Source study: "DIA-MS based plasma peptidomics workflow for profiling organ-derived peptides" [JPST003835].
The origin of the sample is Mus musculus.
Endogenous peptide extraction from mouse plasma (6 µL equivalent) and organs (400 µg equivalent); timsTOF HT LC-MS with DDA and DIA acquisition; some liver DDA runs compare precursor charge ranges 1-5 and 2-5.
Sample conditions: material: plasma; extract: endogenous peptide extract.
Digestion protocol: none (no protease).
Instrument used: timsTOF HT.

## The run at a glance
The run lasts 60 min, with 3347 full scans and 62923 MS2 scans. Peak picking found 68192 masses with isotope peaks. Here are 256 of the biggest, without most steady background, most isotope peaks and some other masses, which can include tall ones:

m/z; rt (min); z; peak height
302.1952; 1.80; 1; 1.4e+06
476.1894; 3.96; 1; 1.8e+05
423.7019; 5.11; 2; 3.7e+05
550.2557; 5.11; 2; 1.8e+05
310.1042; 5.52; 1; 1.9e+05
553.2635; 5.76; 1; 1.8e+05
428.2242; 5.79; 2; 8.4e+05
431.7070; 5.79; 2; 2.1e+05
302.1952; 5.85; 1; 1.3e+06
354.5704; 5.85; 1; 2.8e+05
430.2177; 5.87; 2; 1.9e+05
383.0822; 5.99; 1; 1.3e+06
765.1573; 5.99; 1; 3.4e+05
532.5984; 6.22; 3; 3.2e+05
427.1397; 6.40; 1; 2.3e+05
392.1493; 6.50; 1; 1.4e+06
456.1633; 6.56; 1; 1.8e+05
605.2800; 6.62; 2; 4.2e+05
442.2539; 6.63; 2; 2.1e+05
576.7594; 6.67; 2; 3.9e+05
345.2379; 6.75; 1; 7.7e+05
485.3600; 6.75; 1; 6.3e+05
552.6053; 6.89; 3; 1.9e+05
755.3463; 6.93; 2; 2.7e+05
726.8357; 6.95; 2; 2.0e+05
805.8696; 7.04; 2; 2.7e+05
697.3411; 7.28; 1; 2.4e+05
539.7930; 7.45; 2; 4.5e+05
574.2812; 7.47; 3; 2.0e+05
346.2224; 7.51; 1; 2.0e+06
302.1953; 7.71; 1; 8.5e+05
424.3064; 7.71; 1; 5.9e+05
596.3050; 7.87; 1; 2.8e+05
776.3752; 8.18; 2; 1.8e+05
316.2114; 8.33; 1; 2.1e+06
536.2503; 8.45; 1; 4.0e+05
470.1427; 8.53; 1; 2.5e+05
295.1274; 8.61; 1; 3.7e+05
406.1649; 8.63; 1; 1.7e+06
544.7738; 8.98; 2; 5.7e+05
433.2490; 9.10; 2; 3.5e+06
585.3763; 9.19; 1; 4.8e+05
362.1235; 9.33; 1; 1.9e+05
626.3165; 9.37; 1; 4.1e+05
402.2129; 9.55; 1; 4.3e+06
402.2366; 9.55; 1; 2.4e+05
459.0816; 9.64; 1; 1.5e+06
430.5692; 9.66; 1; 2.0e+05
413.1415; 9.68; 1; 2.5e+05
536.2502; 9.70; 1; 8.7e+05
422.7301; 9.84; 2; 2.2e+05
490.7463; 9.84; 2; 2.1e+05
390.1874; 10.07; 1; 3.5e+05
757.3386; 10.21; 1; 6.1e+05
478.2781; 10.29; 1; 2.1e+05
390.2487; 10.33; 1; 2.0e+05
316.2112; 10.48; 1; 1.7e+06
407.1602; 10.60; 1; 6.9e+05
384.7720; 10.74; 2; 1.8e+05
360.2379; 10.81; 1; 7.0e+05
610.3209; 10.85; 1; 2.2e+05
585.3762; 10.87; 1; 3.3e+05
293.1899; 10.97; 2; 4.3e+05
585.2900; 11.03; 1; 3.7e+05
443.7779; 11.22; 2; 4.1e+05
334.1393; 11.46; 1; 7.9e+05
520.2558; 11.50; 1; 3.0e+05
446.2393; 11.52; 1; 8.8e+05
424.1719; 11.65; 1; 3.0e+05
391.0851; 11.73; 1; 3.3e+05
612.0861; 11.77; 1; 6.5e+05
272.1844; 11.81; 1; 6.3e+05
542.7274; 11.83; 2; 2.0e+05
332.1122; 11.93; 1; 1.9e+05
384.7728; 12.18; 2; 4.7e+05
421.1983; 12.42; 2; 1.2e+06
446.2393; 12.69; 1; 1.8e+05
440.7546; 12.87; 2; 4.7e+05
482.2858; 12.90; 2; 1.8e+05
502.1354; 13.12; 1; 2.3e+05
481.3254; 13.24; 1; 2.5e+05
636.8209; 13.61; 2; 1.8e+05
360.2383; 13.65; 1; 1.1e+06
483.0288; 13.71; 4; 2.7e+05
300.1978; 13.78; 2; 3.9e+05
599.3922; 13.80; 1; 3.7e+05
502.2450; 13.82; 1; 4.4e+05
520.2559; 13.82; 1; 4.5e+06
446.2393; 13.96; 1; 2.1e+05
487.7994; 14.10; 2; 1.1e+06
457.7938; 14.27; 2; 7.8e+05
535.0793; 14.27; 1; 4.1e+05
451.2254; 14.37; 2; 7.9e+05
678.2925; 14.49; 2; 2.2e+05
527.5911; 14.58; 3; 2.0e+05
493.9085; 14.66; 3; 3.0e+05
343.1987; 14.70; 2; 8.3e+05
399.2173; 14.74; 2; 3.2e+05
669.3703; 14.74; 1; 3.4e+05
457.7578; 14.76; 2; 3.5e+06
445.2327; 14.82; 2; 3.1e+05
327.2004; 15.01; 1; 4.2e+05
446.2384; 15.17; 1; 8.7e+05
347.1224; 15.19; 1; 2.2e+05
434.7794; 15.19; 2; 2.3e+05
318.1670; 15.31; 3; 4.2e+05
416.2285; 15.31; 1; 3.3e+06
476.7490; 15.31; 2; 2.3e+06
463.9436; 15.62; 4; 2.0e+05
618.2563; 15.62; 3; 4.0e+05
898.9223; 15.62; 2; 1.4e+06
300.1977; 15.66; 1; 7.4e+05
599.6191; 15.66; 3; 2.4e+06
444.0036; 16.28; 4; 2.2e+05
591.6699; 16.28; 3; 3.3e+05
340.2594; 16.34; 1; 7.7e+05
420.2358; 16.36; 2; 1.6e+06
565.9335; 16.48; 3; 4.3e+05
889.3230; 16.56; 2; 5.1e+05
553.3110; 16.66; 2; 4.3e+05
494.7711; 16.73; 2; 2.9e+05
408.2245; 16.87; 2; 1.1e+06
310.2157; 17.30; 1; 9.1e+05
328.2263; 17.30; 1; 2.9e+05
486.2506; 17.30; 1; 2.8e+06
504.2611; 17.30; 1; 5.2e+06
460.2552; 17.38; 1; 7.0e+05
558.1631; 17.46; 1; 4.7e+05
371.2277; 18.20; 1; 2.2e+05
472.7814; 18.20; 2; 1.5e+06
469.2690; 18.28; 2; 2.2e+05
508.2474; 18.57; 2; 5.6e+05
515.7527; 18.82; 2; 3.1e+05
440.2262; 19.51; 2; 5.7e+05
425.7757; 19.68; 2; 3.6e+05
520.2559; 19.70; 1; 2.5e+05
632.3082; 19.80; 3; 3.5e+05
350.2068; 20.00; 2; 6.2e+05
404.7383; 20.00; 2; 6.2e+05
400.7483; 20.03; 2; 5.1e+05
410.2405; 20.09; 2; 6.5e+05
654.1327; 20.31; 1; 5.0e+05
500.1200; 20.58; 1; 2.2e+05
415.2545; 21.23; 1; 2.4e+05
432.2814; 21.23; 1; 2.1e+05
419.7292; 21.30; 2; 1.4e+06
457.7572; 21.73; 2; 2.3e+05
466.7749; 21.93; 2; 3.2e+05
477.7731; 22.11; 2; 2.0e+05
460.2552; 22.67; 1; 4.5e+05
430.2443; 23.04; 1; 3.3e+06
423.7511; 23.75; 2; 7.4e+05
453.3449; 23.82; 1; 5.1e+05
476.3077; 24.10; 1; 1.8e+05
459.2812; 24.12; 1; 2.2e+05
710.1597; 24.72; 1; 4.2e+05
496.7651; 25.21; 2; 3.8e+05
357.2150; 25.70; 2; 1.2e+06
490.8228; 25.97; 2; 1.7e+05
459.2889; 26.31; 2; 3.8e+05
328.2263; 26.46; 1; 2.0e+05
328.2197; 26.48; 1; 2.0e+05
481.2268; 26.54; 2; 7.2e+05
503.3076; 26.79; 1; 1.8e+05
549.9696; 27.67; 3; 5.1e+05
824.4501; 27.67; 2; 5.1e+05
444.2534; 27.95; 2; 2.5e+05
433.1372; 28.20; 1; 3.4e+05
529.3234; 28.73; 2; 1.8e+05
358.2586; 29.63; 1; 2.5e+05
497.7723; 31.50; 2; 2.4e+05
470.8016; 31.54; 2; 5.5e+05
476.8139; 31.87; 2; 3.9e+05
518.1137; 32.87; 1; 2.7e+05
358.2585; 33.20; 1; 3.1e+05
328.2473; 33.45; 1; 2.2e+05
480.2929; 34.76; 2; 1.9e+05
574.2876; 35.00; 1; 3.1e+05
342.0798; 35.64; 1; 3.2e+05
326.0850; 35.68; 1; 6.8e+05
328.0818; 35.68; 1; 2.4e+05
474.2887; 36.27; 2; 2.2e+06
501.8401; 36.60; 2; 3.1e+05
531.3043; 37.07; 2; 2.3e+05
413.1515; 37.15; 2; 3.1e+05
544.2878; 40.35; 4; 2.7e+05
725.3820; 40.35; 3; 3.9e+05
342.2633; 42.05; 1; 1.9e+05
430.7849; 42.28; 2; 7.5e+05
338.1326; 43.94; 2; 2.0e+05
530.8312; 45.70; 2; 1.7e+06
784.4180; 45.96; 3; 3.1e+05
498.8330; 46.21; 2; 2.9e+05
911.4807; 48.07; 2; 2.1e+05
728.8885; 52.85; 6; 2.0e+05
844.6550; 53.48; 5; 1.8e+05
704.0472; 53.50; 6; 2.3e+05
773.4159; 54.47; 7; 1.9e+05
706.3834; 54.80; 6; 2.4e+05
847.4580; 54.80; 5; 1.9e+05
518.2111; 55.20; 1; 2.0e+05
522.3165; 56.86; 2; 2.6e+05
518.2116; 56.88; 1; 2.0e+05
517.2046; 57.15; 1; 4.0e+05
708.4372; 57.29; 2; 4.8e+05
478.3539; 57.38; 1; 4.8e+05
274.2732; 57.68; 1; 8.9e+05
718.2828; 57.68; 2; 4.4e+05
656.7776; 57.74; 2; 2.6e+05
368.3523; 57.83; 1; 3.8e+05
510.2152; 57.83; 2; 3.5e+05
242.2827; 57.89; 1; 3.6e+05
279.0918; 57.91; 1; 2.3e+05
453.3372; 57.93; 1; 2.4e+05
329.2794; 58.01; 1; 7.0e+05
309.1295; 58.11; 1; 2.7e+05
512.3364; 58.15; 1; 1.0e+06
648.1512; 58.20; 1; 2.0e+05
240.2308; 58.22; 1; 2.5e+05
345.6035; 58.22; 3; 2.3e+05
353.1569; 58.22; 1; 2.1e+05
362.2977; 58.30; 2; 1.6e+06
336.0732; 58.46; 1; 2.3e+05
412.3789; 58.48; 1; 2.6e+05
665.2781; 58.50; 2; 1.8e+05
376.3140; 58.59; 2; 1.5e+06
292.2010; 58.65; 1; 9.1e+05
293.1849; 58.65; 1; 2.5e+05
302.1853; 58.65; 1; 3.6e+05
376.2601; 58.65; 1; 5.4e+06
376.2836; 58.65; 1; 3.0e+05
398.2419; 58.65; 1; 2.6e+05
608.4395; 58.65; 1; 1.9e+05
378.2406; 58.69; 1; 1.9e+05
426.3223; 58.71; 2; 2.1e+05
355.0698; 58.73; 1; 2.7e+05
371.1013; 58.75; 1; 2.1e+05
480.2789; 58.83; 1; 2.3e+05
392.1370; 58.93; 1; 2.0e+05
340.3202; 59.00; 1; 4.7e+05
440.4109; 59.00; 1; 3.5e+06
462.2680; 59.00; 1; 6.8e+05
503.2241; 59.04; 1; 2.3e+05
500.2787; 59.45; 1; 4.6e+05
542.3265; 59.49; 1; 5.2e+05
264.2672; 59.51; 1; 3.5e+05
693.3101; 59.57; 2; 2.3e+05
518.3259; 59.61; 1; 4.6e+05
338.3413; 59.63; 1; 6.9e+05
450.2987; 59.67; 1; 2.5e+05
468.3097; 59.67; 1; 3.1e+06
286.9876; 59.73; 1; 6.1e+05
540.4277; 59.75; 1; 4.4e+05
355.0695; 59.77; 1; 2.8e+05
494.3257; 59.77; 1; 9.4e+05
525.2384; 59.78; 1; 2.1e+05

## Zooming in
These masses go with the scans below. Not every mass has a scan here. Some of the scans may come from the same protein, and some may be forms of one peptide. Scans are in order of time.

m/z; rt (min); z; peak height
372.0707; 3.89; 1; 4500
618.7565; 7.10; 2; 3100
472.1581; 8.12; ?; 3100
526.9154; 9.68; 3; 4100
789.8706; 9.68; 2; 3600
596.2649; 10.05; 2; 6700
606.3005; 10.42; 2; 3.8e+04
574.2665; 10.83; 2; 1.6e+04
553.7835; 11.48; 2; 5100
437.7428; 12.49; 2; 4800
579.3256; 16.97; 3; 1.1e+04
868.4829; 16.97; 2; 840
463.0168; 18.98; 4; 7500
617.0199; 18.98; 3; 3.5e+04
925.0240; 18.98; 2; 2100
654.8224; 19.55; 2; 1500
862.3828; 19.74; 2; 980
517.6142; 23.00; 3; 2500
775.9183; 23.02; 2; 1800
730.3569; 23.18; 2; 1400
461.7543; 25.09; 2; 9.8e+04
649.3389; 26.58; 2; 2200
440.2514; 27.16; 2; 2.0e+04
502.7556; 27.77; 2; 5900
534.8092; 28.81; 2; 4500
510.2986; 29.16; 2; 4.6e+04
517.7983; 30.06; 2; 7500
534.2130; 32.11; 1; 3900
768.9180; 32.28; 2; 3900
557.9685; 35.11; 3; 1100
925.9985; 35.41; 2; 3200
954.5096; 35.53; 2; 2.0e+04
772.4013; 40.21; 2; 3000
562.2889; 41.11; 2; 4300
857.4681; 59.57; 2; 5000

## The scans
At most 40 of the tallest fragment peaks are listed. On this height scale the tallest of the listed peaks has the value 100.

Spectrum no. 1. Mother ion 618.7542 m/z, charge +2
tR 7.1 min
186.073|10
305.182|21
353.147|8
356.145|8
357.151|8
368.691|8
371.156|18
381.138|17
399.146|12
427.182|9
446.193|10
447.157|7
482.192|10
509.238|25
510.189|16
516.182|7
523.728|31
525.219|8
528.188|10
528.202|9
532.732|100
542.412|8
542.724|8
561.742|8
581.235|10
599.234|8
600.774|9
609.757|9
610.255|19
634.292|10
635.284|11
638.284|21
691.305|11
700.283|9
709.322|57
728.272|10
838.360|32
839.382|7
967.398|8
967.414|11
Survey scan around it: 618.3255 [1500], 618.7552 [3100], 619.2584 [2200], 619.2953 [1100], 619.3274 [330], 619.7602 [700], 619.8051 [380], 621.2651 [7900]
Ions assigned: y3+ 305.182, y5+ 509.238, y6+ 638.284, y7+ 709.322, y8+ 838.360, y9+ 967.398, y10++ 532.732, b4+ 399.146, b5+ 528.188, b6+ 599.234, b7+ 728.272, b11++ 581.235, y7-H2O+ 691.305, y10-H2O++ 523.728, b4-H2O+ 381.138, b5-H2O+ 510.189, a4+ 371.156, prec-H2O++ 609.757, prec-NH3++ 610.255, internal-PEE 356.145, internal-PEEA 427.182
Sequence: DGPEEAECTKTG (prob. 99%)

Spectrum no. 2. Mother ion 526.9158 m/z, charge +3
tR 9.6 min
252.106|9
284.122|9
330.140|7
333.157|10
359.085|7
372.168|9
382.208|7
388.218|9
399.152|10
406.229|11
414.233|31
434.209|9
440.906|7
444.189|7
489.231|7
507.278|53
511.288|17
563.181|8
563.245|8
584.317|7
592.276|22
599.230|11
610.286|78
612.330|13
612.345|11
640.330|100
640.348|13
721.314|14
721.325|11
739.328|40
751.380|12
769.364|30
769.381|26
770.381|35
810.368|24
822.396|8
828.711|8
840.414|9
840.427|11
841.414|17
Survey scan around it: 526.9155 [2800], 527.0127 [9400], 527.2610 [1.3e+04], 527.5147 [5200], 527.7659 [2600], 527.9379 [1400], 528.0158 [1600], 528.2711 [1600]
Ions assigned: y4+ 406.229, y5+ 507.278, y6+ 610.286, y7+ 739.328, y8+ 810.368, b4+ 414.233, b5+ 511.288, b6+ 640.330, b7+ 769.381, b8+ 840.414, y4-H2O+ 388.218, y6-H2O+ 592.276, y7-H2O+ 721.314, b8-H2O+ 822.396, internal-GPE 284.122, internal-CTK 333.157, internal-DGPE 399.152, internal-CTKT 434.209
Sequence: KLDGPEEAECTKTGT (prob. 99%)

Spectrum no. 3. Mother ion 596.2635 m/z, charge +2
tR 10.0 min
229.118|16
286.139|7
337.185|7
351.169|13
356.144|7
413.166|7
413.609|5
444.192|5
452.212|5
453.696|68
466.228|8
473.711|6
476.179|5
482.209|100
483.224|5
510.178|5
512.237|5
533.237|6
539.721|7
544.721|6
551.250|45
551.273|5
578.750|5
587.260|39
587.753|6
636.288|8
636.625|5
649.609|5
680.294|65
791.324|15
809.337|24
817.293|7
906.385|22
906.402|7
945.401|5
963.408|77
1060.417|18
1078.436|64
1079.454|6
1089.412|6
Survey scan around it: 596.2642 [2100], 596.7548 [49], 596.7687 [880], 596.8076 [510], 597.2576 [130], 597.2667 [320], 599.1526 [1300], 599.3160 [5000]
Ions assigned: y3+ 351.169, y5+ 551.250, y6+ 680.294, y7+ 809.337, y8+ 906.385, y8++ 453.696, y9+ 963.408, y9++ 482.209, y10+ 1078.436, y10++ 539.721, b2+ 229.118, b3+ 286.139, b5+ 512.237, y5-H2O+ 533.237, y7-H2O+ 791.324, y9-H2O+ 945.401, y10-H2O+ 1060.417, prec-H2O++ 587.260, prec-NH3++ 587.753, internal-PEE 356.144, internal-GPEE 413.166
Sequence: LDGPEEAECTK (prob. 99%)

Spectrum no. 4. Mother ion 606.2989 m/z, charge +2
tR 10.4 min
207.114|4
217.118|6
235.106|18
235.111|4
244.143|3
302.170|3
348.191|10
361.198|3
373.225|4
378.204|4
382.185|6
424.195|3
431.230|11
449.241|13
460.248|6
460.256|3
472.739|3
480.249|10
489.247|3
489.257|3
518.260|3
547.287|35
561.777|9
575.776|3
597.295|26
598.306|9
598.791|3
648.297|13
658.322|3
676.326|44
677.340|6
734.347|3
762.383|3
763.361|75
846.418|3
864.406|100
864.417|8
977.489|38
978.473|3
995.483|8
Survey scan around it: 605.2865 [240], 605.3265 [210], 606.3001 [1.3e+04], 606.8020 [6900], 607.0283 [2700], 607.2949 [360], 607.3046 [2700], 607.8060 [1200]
Ions assigned: y2+ 217.118, y3+ 373.225, y4+ 460.248, y5+ 547.287, y6+ 676.326, y7+ 763.361, y7++ 382.185, y8+ 864.406, y9+ 977.489, y9++ 489.247, b2+ 235.106, b3+ 348.191, b4+ 449.241, b9+ 995.483, y6-H2O+ 658.322, y8-NH3++ 424.195, y9-H2O++ 480.249, y10-H2O++ 561.777, b4-H2O+ 431.230, b5-H2O+ 518.260, b7-H2O+ 734.347, a2+ 207.114, prec-H2O++ 597.295, internal-LTS 302.170, internal-YLT 378.204
Sequence: AYLTSESSRPT (prob. 99%)

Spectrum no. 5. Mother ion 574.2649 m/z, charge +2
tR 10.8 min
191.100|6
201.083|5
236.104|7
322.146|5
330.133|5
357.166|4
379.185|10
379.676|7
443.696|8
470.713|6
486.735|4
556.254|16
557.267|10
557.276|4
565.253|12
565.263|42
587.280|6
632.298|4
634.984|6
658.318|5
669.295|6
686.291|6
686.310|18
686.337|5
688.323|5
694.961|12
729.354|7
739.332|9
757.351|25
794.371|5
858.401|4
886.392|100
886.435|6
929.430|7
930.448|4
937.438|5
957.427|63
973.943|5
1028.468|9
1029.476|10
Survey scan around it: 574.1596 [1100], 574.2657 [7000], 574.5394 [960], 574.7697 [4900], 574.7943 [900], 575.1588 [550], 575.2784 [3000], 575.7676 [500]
Ions assigned: y2+ 191.100, b2+ 201.083, b3+ 330.133, b6+ 686.310, b7+ 757.351, b7++ 379.185, b8+ 886.392, b8++ 443.696, b9+ 957.427, b10+ 1028.468, y9-H2O+ 929.430, b6-NH3+ 669.295, b7-H2O+ 739.332, b9-NH3++ 470.713, a6+ 658.318, a7+ 729.354, a8+ 858.401, prec-H2O++ 565.263, b10+ isotope 1029.476
Sequence: [Acetyl]-SAEREAAEAAT (prob. 95%)

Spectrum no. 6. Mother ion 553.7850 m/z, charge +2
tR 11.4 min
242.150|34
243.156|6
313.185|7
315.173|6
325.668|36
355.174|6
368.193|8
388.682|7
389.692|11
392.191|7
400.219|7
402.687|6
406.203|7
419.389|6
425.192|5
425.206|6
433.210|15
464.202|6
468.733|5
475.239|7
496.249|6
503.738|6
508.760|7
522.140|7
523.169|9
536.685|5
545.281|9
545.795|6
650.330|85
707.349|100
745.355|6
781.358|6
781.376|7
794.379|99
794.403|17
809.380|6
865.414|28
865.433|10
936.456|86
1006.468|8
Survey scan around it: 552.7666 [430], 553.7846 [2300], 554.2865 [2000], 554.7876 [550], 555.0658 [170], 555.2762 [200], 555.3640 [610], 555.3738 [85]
Ions assigned: y4+ 496.249, y6+ 650.330, y6++ 325.668, y7+ 707.349, y8+ 794.379, y9+ 865.414, y9++ 433.210, y10+ 936.456, y10++ 468.733, b3+ 242.150, b4+ 313.185, b5+ 400.219, y3-NH3+ 392.191, y8-H2O++ 388.682, prec-NH3++ 545.281
Sequence: AVAASGPGSSFR (prob. 98%)

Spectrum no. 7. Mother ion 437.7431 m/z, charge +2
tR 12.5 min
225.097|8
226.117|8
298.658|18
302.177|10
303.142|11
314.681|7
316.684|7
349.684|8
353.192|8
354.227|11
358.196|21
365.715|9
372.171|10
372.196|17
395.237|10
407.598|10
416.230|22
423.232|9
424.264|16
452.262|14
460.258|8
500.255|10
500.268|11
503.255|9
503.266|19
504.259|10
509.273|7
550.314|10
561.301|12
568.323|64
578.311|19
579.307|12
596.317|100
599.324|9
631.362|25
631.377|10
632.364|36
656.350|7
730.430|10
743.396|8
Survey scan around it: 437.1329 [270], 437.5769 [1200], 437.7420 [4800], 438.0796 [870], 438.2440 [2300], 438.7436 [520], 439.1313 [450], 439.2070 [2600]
Ions assigned: y3+ 416.230, y4+ 503.266, y5+ 631.362, y6+ 730.430, y6++ 365.715, b6+ 596.317, b6++ 298.658, b7+ 743.396, b7++ 372.196, b3-H2O+ 226.117, b6-H2O+ 578.311, a6+ 568.323, internal-SH 225.097, internal-KSH 353.192, internal-SHF 372.171, internal-VKSH 452.262
Sequence: SGVKSHFL (prob. 99%)

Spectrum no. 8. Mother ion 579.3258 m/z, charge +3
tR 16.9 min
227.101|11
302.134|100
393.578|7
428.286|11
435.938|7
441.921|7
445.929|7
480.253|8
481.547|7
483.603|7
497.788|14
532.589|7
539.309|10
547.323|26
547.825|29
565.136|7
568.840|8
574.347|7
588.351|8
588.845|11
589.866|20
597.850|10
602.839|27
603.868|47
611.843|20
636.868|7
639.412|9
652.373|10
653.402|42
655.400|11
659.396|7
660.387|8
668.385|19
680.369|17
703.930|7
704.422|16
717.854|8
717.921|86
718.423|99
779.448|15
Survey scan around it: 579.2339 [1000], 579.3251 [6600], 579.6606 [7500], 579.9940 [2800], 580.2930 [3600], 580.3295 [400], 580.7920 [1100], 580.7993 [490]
Ions assigned: y3+ 302.134, b4+ 480.253, b6+ 680.369, b7+ 779.448, b9++ 497.788, b10++ 547.323, b11++ 603.868, b12++ 653.402, b13++ 717.921, internal-EP 227.101, internal-TVVK 428.286, b10++ isotope 547.825, b13++ isotope 718.423
Sequence: VHKDTVVKSVIVEPEG (prob. 99%)

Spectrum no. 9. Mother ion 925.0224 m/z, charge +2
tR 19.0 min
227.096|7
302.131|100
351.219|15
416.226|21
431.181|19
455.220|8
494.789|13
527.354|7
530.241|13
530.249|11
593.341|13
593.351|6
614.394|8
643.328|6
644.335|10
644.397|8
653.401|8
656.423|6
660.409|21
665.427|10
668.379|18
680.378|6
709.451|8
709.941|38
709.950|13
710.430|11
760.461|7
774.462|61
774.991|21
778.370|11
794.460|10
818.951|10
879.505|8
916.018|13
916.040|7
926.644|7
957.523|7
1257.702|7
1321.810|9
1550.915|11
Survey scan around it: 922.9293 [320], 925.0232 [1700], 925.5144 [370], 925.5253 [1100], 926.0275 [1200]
Compared with scan 8, this peptide measures about 113.07 Da heavier. The peaks in common include that scan's y3+. Shifted by that mass, divided by the ion's charge: that scan's b4+ to 593.341 (b5+ here), b11++ to 660.409 (b12++ here), b12++ to 709.941 (b13++ here), b13++ to 774.462 (b14++ here).
Ions assigned: y3+ 302.131, y4+ 431.181, y5+ 530.249, y6+ 643.328, y9+ 957.523, y15++ 818.951, b5+ 593.341, b12++ 660.409, b13++ 709.941, b14++ 774.462, prec-H2O++ 916.018
Sequence: LVHKDTVVKSVIVEPEG (prob. 90%)

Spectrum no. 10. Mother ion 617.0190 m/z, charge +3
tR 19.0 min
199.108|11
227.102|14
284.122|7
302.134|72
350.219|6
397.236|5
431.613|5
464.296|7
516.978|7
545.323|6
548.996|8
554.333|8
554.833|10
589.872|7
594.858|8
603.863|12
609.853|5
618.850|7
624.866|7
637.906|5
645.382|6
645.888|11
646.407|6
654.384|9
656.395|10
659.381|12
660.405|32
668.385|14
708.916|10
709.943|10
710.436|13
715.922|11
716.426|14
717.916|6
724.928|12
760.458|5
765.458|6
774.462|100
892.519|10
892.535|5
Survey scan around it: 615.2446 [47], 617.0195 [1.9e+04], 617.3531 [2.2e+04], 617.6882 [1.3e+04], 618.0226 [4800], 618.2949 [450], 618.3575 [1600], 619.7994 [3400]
Same neutral mass as scan 9, in a different charge state and at about the same time. Recurring here: scan 9's b12++, b13++, b14++ and y3+.
Ions assigned: y3+ 302.134, b3+ 350.219, b7++ 397.236, b8+ 892.519, b10++ 554.333, b11++ 603.863, b12++ 660.405, b13++ 709.943, b14++ 774.462, y3-H2O+ 284.122, b10-H2O++ 545.323, b11-H2O++ 594.858, b14-H2O++ 765.458, internal-EP-CO 199.108, internal-EP 227.102, b10++ isotope 554.833
Sequence: LVHKDTVVKSVIVEPEG (prob. 99%)

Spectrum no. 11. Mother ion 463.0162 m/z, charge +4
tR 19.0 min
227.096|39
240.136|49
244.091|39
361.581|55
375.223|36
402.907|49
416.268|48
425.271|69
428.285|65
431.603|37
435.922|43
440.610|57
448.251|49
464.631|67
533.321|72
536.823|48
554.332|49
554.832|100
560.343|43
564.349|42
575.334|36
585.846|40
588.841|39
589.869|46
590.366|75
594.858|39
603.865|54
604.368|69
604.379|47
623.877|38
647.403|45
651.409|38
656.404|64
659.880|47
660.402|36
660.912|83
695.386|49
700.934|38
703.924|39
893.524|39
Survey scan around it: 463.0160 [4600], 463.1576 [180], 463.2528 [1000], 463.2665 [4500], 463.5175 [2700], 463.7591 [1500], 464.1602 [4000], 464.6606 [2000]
Same neutral mass as scan 10, at another charge and at about the same time. Shared peaks include scan 10's b10++, b11++ and b12++.
Ions assigned: b10++ 554.332, b11++ 603.865, b11+++ 402.907, b12++ 660.402, b12+++ 440.610, b5-H2O+ 575.334, b11-H2O++ 594.858, b12-H2O++ 651.409, b13-H2O++ 700.934, b11++ isotope 604.368
Sequence: LVHKDTVVKSVIVEPEG (prob. 60%)

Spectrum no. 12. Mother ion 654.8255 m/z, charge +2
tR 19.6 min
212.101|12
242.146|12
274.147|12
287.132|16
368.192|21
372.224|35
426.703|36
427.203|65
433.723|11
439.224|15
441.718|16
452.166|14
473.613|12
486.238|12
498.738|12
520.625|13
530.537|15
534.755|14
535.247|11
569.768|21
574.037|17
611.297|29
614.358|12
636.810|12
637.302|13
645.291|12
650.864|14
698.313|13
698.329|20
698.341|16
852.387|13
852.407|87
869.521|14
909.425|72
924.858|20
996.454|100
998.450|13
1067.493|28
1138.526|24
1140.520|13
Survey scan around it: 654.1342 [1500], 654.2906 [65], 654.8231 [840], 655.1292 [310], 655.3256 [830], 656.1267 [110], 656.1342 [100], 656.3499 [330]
Compared with scan 6, the neutral mass is about 202.08 Da heavier. Shared peaks include scan 6's b3+. Moved by the same mass, divided by the ion's charge: scan 6's y4+ to 698.329 (y6+ here), y6+ to 852.407 (y8+ here), y6++ to 426.703 (y8++ here), y7+ to 909.425 (y9+ here), y8+ to 996.454 (y10+ here).
Ions assigned: y5+ 611.297, y6+ 698.329, y8+ 852.407, y8++ 426.703, y9+ 909.425, y10+ 996.454, y10++ 498.738, y11+ 1067.493, y12+ 1138.526, y12++ 569.768, b3+ 242.146, b9+ 698.341, b6-H2O+ 439.224, internal-GPG 212.101
Sequence: AVAASGPGSSFRAM (prob. 99%)

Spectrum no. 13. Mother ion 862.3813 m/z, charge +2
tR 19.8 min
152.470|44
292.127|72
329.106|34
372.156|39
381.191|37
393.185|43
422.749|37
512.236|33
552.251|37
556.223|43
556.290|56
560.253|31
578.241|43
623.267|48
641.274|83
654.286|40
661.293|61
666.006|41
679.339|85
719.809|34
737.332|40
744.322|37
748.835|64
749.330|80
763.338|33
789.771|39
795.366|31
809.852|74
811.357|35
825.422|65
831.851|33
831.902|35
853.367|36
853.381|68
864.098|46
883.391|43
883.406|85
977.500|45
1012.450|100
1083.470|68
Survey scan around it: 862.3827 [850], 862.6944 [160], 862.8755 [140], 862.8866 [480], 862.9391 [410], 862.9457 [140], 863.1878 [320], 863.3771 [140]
Against scan 3, this peptide measures about 532.24 Da heavier. The peaks in common include scan 3's b5+. Moved by the same mass, divided by the ion's charge: scan 3's y3+ to 883.391 (y8+ here), y5+ to 1083.470 (y10+ here), y8++ to 719.809 (y13++ here).
Ions assigned: y2+ 292.127, y6+ 679.339, y8+ 883.391, y10+ 1083.470, y13++ 719.809, b5+ 512.236, b6+ 641.274, b15++ 809.852, b6-H2O+ 623.267, prec-H2O++ 853.367, internal-PEEAE 556.223
Sequence: LDGPEEAECTKTGTWS (prob. 99%)

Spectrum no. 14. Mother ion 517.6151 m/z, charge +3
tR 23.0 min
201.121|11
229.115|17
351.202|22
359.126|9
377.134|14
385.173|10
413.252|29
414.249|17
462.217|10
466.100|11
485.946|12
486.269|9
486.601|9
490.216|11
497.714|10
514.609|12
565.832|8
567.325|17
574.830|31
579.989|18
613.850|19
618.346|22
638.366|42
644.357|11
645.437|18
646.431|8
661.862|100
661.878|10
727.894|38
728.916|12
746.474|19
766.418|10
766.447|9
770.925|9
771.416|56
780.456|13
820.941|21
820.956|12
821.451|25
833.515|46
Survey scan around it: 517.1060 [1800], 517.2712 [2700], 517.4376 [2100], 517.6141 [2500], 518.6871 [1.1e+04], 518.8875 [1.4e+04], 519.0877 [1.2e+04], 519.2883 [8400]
Ions assigned: y6+ 645.437, y7+ 746.474, y8+ 833.515, y11++ 574.830, y12++ 618.346, y13++ 661.862, b2+ 229.115, b5+ 490.216, y11-H2O++ 565.832, b4-H2O+ 385.173, a2+ 201.121, a5+ 462.217
Sequence: DLSSSDLSTASKIVK (prob. 99%)

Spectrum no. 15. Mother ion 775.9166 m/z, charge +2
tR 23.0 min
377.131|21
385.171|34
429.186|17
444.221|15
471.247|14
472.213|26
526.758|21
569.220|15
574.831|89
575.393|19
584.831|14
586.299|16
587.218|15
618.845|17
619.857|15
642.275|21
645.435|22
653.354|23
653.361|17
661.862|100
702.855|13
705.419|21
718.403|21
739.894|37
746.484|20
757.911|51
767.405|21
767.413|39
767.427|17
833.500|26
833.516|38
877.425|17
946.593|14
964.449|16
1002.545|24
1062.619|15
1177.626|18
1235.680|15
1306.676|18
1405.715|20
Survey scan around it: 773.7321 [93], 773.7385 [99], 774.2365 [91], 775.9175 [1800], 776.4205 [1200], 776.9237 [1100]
The same neutral mass as scan 14, in a different charge state and at about the same time. Recurring here: scan 14's y6+, y7+, y8+, y11++ and y13++.
Ions assigned: y6+ 645.435, y7+ 746.484, y8+ 833.516, y9+ 946.593, y11++ 574.831, y12+ 1235.680, y13++ 661.862, y14++ 718.403, b14++ 702.855, y13-NH3++ 653.354, b4-H2O+ 385.171, b5-H2O+ 472.213, prec-NH3++ 767.405, internal-SSSD 377.131
Sequence: DLSSSDLSTASKIVK (prob. 99%)

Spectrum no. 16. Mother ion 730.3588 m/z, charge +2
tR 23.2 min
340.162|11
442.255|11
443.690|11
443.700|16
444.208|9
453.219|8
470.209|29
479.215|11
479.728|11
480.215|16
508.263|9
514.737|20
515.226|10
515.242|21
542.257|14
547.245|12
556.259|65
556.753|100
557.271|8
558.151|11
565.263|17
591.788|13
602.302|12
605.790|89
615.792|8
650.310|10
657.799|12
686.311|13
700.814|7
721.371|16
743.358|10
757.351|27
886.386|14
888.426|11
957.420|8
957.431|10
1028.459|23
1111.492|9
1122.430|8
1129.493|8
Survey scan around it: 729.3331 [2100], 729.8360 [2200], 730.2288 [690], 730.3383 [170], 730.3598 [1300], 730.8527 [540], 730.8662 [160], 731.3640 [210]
Relative to scan 5, this peptide measures about 312.19 Da heavier. The peaks in common include that scan's b6+, b7+, b8+, b8++, b9+ and b10+.
Ions assigned: b6+ 686.311, b7+ 757.351, b8+ 886.386, b8++ 443.700, b9+ 957.431, b9++ 479.215, b10+ 1028.459, b10++ 514.737, b11+ 1129.493, b11++ 565.263, b13++ 650.310, y12-NH3++ 557.271, b9-H2O++ 470.209, b11-H2O+ 1111.492, b11-H2O++ 556.259, b11-NH3++ 556.753, b12-H2O++ 605.790, b10++ isotope 515.242
Sequence: [Acetyl]-SAEREAAEAATVAAA (prob. 90%)

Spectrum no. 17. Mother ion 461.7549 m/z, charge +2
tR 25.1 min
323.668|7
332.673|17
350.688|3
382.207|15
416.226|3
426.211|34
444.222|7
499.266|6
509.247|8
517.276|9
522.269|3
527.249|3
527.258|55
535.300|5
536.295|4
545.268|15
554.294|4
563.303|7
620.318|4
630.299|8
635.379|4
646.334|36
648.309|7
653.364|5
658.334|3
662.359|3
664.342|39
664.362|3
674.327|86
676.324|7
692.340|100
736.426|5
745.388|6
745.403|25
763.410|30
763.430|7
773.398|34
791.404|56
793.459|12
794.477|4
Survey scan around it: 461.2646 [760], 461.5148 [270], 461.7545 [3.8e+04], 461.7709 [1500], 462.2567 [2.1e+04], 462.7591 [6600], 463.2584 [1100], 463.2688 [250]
Ions assigned: y5+ 635.379, y6+ 736.426, y7+ 793.459, b4+ 444.222, b5+ 545.268, b6+ 692.340, b7+ 791.404, b4-H2O+ 426.211, b5-H2O+ 527.258, b6-H2O+ 674.327, b7-H2O+ 773.398, a4+ 416.226, a5+ 517.276, a6+ 664.342, a7+ 763.410
Sequence: EGTRTFVL (prob. 99%)

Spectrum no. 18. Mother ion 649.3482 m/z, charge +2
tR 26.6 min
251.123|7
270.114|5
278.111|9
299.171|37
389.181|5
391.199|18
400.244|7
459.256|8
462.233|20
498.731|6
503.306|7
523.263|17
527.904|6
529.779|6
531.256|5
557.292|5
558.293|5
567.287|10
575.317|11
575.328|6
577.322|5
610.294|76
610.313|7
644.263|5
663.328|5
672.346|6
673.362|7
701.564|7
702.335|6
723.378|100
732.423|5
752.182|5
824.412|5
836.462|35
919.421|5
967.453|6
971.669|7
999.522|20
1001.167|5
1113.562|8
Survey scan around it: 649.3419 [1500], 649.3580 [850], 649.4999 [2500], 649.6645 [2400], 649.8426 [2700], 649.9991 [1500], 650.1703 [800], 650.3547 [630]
Ions assigned: y4+ 523.263, y5+ 610.294, y6+ 723.378, y7+ 836.462, y8+ 999.522, y9+ 1113.562, y9++ 557.292, b3+ 299.171, b4+ 462.233, b5+ 575.317, b5-NH3+ 558.293, internal-NY 278.111, internal-INY 391.199
Sequence: AINYLISGYQR (prob. 98%)

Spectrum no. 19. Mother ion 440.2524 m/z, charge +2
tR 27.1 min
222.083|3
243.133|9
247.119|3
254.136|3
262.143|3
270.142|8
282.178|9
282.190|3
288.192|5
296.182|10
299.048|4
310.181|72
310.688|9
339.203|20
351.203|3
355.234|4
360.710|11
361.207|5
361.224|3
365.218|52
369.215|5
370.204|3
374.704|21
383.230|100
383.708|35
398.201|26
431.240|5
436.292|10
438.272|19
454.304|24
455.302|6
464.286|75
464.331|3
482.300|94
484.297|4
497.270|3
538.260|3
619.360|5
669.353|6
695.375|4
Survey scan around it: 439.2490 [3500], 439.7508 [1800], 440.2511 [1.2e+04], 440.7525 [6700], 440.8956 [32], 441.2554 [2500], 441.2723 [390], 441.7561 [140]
Ions assigned: y7+ 669.353, b3+ 282.178, b4+ 383.230, b5+ 497.270, b4-H2O+ 365.218, a4+ 355.234, prec-H2O++ 431.240, internal-PATNGP 538.260
Sequence: LPATNGPIP (prob. 65%) / PLASQPPAV (prob. 5%)
The evidence is split between these peptides.

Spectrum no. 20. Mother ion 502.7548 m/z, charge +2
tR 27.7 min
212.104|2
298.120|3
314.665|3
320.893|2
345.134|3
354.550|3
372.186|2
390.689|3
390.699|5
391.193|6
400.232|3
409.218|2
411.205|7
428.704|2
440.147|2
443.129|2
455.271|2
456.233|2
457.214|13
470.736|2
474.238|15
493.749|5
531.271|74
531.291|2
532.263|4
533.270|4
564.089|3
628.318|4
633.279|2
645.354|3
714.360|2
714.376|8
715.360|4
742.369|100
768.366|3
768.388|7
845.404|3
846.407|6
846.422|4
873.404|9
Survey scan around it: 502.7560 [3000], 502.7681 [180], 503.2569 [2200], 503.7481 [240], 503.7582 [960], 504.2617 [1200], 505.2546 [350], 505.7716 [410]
Ions assigned: y4+ 474.238, b4+ 400.232, b5+ 531.271, b6+ 628.318, b6++ 314.665, b7+ 742.369, b8+ 873.404, y4-NH3+ 457.214, a7+ 714.376, prec-H2O++ 493.749, internal-PN 212.104
Sequence: RGVSMPNML (prob. 99%)

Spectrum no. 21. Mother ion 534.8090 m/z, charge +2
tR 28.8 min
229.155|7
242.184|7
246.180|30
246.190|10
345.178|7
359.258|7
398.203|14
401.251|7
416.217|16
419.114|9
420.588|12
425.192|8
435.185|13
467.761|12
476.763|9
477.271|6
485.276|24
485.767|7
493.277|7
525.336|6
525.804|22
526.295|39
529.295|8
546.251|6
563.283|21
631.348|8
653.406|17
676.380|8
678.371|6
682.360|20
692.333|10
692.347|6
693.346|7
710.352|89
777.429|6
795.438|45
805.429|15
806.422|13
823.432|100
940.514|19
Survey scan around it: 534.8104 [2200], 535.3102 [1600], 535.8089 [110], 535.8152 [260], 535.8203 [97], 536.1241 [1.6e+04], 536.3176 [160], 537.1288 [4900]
Ions assigned: y2+ 246.180, y3+ 359.258, y5+ 653.406, y8+ 940.514, b4+ 416.217, b5+ 563.283, b6+ 710.352, b7+ 823.432, y2-NH3+ 229.155, b4-H2O+ 398.203, b5-NH3+ 546.251, b6-H2O+ 692.347, b7-H2O+ 805.429, b7-NH3+ 806.422, b8-NH3++ 467.761, a6+ 682.360, a7+ 795.438, prec-H2O++ 525.804, prec-NH3++ 526.295, internal-GTEF 435.185
Sequence: KGTEFFLKV (prob. 99%)

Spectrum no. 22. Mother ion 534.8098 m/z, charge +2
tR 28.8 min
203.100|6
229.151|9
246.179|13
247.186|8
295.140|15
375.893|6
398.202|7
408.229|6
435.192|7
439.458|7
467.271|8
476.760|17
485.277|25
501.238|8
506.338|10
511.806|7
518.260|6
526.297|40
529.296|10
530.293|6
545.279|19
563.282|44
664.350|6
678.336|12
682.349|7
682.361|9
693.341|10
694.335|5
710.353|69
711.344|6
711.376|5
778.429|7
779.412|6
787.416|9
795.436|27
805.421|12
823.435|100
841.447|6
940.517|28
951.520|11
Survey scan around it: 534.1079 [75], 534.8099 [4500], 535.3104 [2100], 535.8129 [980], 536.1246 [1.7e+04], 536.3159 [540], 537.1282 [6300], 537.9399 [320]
The same precursor as scan 21 and at about the same time. The peaks in common include scan 21's b5+, b6+, b7+, y2+ and y8+.
Ions assigned: y2+ 246.179, y4+ 506.338, y8+ 940.517, b5+ 563.282, b6+ 710.353, b7+ 823.435, b8+ 951.520, y2-NH3+ 229.151, b4-H2O+ 398.202, b5-H2O+ 545.279, b7-H2O+ 805.421, b8-H2O++ 467.271, a6+ 682.361, a7+ 795.436, prec-NH3++ 526.297, internal-FFL 408.229
Sequence: KGTEFFLKV (prob. 99%)

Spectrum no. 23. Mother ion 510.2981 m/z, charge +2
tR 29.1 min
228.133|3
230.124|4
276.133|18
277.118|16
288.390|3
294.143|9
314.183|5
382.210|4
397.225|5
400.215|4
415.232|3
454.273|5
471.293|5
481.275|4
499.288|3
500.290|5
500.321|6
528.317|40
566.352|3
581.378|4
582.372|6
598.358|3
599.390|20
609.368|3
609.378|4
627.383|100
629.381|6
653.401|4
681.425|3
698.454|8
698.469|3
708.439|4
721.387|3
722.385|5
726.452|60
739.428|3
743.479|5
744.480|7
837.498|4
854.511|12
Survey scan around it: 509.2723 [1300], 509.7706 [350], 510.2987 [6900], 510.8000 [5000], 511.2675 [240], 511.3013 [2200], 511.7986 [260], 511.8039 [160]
Ions assigned: y2+ 294.143, b3+ 314.183, b4+ 415.232, b5+ 528.317, b6+ 627.383, b7+ 726.452, b8+ 854.511, y2-H2O+ 276.133, y2-NH3+ 277.118, b6-H2O+ 609.368, b7-H2O+ 708.439, a5+ 500.321, a6+ 599.390, a7+ 698.454, internal-VQ 228.133
Sequence: KGQTLVVQF (prob. 99%)

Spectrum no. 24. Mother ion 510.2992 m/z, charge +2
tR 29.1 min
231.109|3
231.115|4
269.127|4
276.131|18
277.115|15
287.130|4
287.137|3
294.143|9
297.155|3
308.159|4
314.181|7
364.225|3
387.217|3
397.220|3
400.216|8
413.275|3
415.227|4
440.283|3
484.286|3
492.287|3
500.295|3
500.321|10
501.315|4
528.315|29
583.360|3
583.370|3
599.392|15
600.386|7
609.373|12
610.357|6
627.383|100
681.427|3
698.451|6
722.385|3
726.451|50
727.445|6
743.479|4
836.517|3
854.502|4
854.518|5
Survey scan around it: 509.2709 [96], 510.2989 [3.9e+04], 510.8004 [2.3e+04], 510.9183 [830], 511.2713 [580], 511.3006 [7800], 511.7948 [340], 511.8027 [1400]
Same precursor as scan 23 and at about the same time. The peaks in common include scan 23's b3+, b4+, b5+, b6+, b7+, b8+ and y2+.
Ions assigned: y2+ 294.143, y4+ 492.287, b3+ 314.181, b4+ 415.227, b5+ 528.315, b6+ 627.383, b7+ 726.451, b8+ 854.502, y2-H2O+ 276.131, y2-NH3+ 277.115, b3-NH3+ 297.155, b4-H2O+ 397.220, b6-H2O+ 609.373, b6-NH3+ 610.357, a5+ 500.321, a7+ 698.451, internal-GQT 287.137, internal-GQTL 400.216, internal-TLVV 413.275, internal-LVVQ 440.283
Sequence: KGQTLVVQF (prob. 99%)

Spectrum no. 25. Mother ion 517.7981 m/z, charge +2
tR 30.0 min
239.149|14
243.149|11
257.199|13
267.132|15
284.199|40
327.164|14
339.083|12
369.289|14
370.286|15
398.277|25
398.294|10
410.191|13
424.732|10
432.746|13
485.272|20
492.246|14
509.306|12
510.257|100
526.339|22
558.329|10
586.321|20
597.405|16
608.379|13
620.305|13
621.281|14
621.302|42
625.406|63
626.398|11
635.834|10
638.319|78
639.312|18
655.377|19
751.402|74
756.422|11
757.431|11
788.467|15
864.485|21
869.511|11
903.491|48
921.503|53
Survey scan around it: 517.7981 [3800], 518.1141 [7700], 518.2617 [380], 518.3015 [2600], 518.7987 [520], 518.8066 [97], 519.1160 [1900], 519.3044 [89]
Ions assigned: y2+ 267.132, y4+ 510.257, y5+ 638.319, y6+ 751.402, y7+ 864.485, y7++ 432.746, y8+ 921.503, b3+ 284.199, b8+ 869.511, y4-H2O+ 492.246, y5-H2O+ 620.305, y8-H2O+ 903.491, internal-LQKD 485.272
Sequence: LGLLQKDTF (prob. 99%)

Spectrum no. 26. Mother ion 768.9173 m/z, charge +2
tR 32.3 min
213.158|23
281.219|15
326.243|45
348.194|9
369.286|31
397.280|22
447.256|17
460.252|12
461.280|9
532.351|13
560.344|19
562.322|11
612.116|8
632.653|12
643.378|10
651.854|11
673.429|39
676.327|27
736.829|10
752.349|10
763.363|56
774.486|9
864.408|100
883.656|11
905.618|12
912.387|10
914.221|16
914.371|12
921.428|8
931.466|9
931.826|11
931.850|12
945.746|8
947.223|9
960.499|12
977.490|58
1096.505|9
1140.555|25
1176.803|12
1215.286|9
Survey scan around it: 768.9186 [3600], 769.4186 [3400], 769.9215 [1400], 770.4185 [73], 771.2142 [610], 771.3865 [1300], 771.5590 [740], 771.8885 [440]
Compared with scan 4, the neutral mass is about 325.24 Da heavier. The peaks in common include that scan's y4+, y6+, y7+, y8+ and y9+. Shifted by that mass: that scan's b2+ to 560.344 (b5+ here), b3+ to 673.429 (b6+ here).
Ions assigned: y4+ 460.252, y6+ 676.327, y7+ 763.363, y8+ 864.408, y9+ 977.490, y10+ 1140.555, b2+ 213.158, b3+ 326.243, b4+ 397.280, b5+ 560.344, b6+ 673.429, b12-H2O++ 651.854, a4+ 369.286, a5+ 532.351, internal-LAY 348.194, internal-LLAY 461.280
Sequence: VLLAYLTSESSRPT (prob. 99%)

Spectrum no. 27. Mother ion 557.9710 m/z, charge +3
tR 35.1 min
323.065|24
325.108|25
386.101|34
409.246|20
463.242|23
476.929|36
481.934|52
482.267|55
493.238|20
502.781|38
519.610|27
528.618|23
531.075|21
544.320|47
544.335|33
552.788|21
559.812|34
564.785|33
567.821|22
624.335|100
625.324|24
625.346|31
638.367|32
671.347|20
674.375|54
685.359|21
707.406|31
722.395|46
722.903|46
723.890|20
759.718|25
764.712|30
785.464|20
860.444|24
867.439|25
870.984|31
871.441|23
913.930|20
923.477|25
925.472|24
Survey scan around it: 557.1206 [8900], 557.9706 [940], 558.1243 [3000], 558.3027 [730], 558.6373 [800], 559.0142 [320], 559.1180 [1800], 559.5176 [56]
Ions assigned: y5+ 544.320, y8+ 923.477, y11++ 624.335, y13++ 722.395, y13+++ 481.934, y13+++ isotope 482.267, y13++ isotope 722.903
Sequence: DIPVNPLCIYRSPGK (prob. 90%)

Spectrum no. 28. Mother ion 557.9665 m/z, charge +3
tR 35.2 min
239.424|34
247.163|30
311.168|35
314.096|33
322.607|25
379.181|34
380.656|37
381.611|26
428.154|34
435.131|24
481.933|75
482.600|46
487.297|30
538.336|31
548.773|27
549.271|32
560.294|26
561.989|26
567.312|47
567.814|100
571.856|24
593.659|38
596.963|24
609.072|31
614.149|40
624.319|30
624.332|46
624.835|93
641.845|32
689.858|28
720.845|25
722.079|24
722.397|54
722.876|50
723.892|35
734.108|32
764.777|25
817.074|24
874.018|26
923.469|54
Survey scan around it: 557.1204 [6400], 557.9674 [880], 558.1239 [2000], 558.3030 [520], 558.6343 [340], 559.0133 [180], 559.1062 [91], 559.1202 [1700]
Same precursor as scan 27 and at about the same time. Shared peaks include that scan's y8+, y11++, y13++ and y13+++.
Ions assigned: y8+ 923.469, y10++ 567.312, y11++ 624.332, y13++ 722.397, y13+++ 481.933
Sequence: DIPVNPLCIYRSPGK (prob. 90%)

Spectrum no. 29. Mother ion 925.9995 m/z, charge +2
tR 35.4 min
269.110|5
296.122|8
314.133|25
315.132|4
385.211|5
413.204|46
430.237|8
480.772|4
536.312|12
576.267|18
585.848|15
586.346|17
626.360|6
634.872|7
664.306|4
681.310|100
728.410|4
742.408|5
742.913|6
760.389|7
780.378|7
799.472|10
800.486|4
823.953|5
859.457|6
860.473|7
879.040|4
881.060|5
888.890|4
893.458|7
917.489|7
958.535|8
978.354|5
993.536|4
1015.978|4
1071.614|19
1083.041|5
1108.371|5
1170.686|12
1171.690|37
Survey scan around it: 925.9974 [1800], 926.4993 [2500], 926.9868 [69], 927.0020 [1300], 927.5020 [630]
Ions assigned: y2+ 269.110, y6+ 681.310, y7+ 780.378, y8+ 893.458, b7+ 760.389, b8+ 859.457, b8++ 430.237, b9+ 958.535, b10+ 1071.614, b10++ 536.312, b11+ 1170.686, b11++ 585.848, b14++ 742.408, prec-NH3++ 917.489, internal-PSE-H2O 296.122, internal-PSE 314.133, internal-VPSE 413.204, internal-PSEVY 576.267, b11++ isotope 586.346, b14++ isotope 742.913
Sequence: ATAKPQYVVLVPSEVYS (prob. 90%)

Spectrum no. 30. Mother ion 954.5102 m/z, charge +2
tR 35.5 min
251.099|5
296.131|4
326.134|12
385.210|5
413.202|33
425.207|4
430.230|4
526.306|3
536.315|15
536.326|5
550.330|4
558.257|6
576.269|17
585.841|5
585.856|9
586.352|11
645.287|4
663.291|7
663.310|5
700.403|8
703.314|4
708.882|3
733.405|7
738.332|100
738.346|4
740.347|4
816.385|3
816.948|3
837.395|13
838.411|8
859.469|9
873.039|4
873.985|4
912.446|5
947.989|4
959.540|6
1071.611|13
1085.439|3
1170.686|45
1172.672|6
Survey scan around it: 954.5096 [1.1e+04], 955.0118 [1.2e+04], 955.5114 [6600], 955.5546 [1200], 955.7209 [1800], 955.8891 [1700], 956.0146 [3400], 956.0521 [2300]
Compared with scan 29, this peptide measures about 57.02 Da heavier. Recurring here: that scan's b8+, b10+, b10++, b11+ and b11++. Moved by the same mass: scan 29's y2+ to 326.134 (y3+ here), y6+ to 738.332 (y7+ here), y7+ to 837.395 (y8+ here).
Ions assigned: y3+ 326.134, y4+ 425.207, y7+ 738.332, y8+ 837.395, b8+ 859.469, b10+ 1071.611, b10++ 536.315, b11+ 1170.686, b11++ 585.841, b14-H2O++ 733.405, internal-VPSE 413.202, internal-PSEVY 576.269, internal-PQYVVL 700.403
Sequence: ATAKPQYVVLVPSEVYSG (prob. 90%)

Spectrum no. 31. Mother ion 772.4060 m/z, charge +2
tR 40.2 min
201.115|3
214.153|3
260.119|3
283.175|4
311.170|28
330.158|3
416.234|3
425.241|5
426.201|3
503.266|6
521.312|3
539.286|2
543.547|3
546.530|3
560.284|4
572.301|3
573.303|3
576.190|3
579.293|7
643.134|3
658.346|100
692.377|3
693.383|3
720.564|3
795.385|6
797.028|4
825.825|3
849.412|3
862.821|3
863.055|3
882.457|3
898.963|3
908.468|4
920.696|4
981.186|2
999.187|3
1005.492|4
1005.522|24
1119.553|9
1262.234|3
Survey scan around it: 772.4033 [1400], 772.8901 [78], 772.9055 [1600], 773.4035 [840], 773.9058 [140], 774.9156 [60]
Relative to scan 28, this peptide measures about 128.08 Da lighter. Shifted by that mass, divided by the ion's charge: scan 28's y8+ to 795.385 (y7+ here), y10++ to 503.266 (y9++ here), y11++ to 560.284 (y10++ here), y13++ to 658.346 (y12++ here).
Ions assigned: y3+ 260.119, y5+ 579.293, y6+ 692.377, y7+ 795.385, y8+ 908.468, y9+ 1005.522, y9++ 503.266, y10+ 1119.553, y10++ 560.284, y12++ 658.346, b4+ 425.241, b5+ 539.286, internal-PVN 311.170, internal-PVNPL 521.312
Sequence: DIPVNPLCIYRSPG (prob. 99%)

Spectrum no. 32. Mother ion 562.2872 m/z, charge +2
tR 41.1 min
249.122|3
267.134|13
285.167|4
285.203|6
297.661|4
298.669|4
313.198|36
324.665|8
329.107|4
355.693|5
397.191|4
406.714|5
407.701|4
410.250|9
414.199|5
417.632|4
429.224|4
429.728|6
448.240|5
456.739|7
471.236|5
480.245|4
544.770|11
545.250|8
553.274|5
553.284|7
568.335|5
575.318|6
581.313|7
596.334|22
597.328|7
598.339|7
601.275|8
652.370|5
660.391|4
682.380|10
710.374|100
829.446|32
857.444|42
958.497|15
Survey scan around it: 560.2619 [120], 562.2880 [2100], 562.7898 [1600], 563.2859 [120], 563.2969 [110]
Ions assigned: y2+ 267.134, y3+ 414.199, b3+ 313.198, b4+ 410.250, b5+ 596.334, b5++ 298.669, b6+ 710.374, b6++ 355.693, b7+ 857.444, b7++ 429.224, b8+ 958.497, y2-H2O+ 249.122, b8-NH3++ 471.236, a3+ 285.203, a5+ 568.335, a6+ 682.380, a7+ 829.446, prec-H2O++ 553.284, internal-PWNF 545.250
Sequence: RGVPWNFTF (prob. 99%)

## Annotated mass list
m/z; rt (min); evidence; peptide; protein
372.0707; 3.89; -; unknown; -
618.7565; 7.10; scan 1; DGPEEAECTKTG; Apoh
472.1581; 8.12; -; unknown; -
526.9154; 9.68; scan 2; KLDGPEEAECTKTGT; Apoh
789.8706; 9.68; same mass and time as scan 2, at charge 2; KLDGPEEAECTKTGT; Apoh
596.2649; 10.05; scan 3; LDGPEEAECTK; Apoh
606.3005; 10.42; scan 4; AYLTSESSRPT; Pzp
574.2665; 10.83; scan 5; [Acetyl]-SAEREAAEAAT; Vat1
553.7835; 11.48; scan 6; AVAASGPGSSFR; Pzp
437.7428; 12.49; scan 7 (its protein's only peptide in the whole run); SGVKSHFL; Rrp1 (rests on one peptide)
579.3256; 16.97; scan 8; VHKDTVVKSVIVEPEG; Pzp
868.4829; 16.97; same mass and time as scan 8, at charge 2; VHKDTVVKSVIVEPEG; Pzp
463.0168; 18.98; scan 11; LVHKDTVVKSVIVEPEG (uncertain); Pzp, if the peptide is right
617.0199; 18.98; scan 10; LVHKDTVVKSVIVEPEG; Pzp
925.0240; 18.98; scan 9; LVHKDTVVKSVIVEPEG; Pzp
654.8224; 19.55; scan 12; AVAASGPGSSFRAM; Pzp
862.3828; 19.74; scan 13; LDGPEEAECTKTGTWS; Apoh
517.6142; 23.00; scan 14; DLSSSDLSTASKIVK; Pzp
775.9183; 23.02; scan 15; DLSSSDLSTASKIVK; Pzp
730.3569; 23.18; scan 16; [Acetyl]-SAEREAAEAATVAAA; Vat1
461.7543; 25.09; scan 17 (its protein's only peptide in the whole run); EGTRTFVL; Xiap (rests on one peptide)
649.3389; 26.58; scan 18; AINYLISGYQR; Pzp
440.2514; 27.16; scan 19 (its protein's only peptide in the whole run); LPATNGPIP (uncertain); Mllt6, if the peptide is right (rests on one peptide)
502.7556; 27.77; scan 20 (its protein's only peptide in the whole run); RGVSMPNML; Ablim1 (rests on one peptide)
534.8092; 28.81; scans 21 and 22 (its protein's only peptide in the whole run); KGTEFFLKV; Nacc1 (rests on one peptide)
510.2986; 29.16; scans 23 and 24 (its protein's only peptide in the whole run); KGQTLVVQF; Calr (rests on one peptide)
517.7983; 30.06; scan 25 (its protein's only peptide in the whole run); LGLLQKDTF; Spr (rests on one peptide)
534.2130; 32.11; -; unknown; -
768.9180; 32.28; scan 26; VLLAYLTSESSRPT; Pzp
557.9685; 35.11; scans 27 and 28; DIPVNPLCIYRSPGK; Serpinc1
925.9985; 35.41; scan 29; ATAKPQYVVLVPSEVYS; Pzp
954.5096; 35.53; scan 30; ATAKPQYVVLVPSEVYSG; Pzp
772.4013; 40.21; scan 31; DIPVNPLCIYRSPG; Serpinc1
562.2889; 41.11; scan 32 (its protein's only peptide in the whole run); RGVPWNFTF; Epb41 (rests on one peptide)
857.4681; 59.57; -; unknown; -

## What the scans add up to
- Scans 1, 2, 3 and 13: 4 peptides of Beta-2-glycoprotein 1 (Apoh, Q01339). These scans cover residues 239-255 of its 345 residues.
- Scans 4, 6, 8, 9, 10, 12, 14, 15, 18, 26, 29 and 30: 10 peptides of Pregnancy zone protein (Pzp, Q61838). These scans cover residues 25-42, 707-720, 905-921, 1016-1026, 1225-1238 and 1240-1254 of its 1495 residues. Scan 11 may belong here too.
- Scans 5 and 16: 2 peptides of Synaptic vesicle membrane protein VAT-1 homolog (Vat1, Q62465). These scans cover residues 2-16 of its 406 residues.
- Scans 27, 28 and 31: 2 peptides of Antithrombin-III (Serpinc1, P32261). These scans cover residues 47-61 of its 465 residues.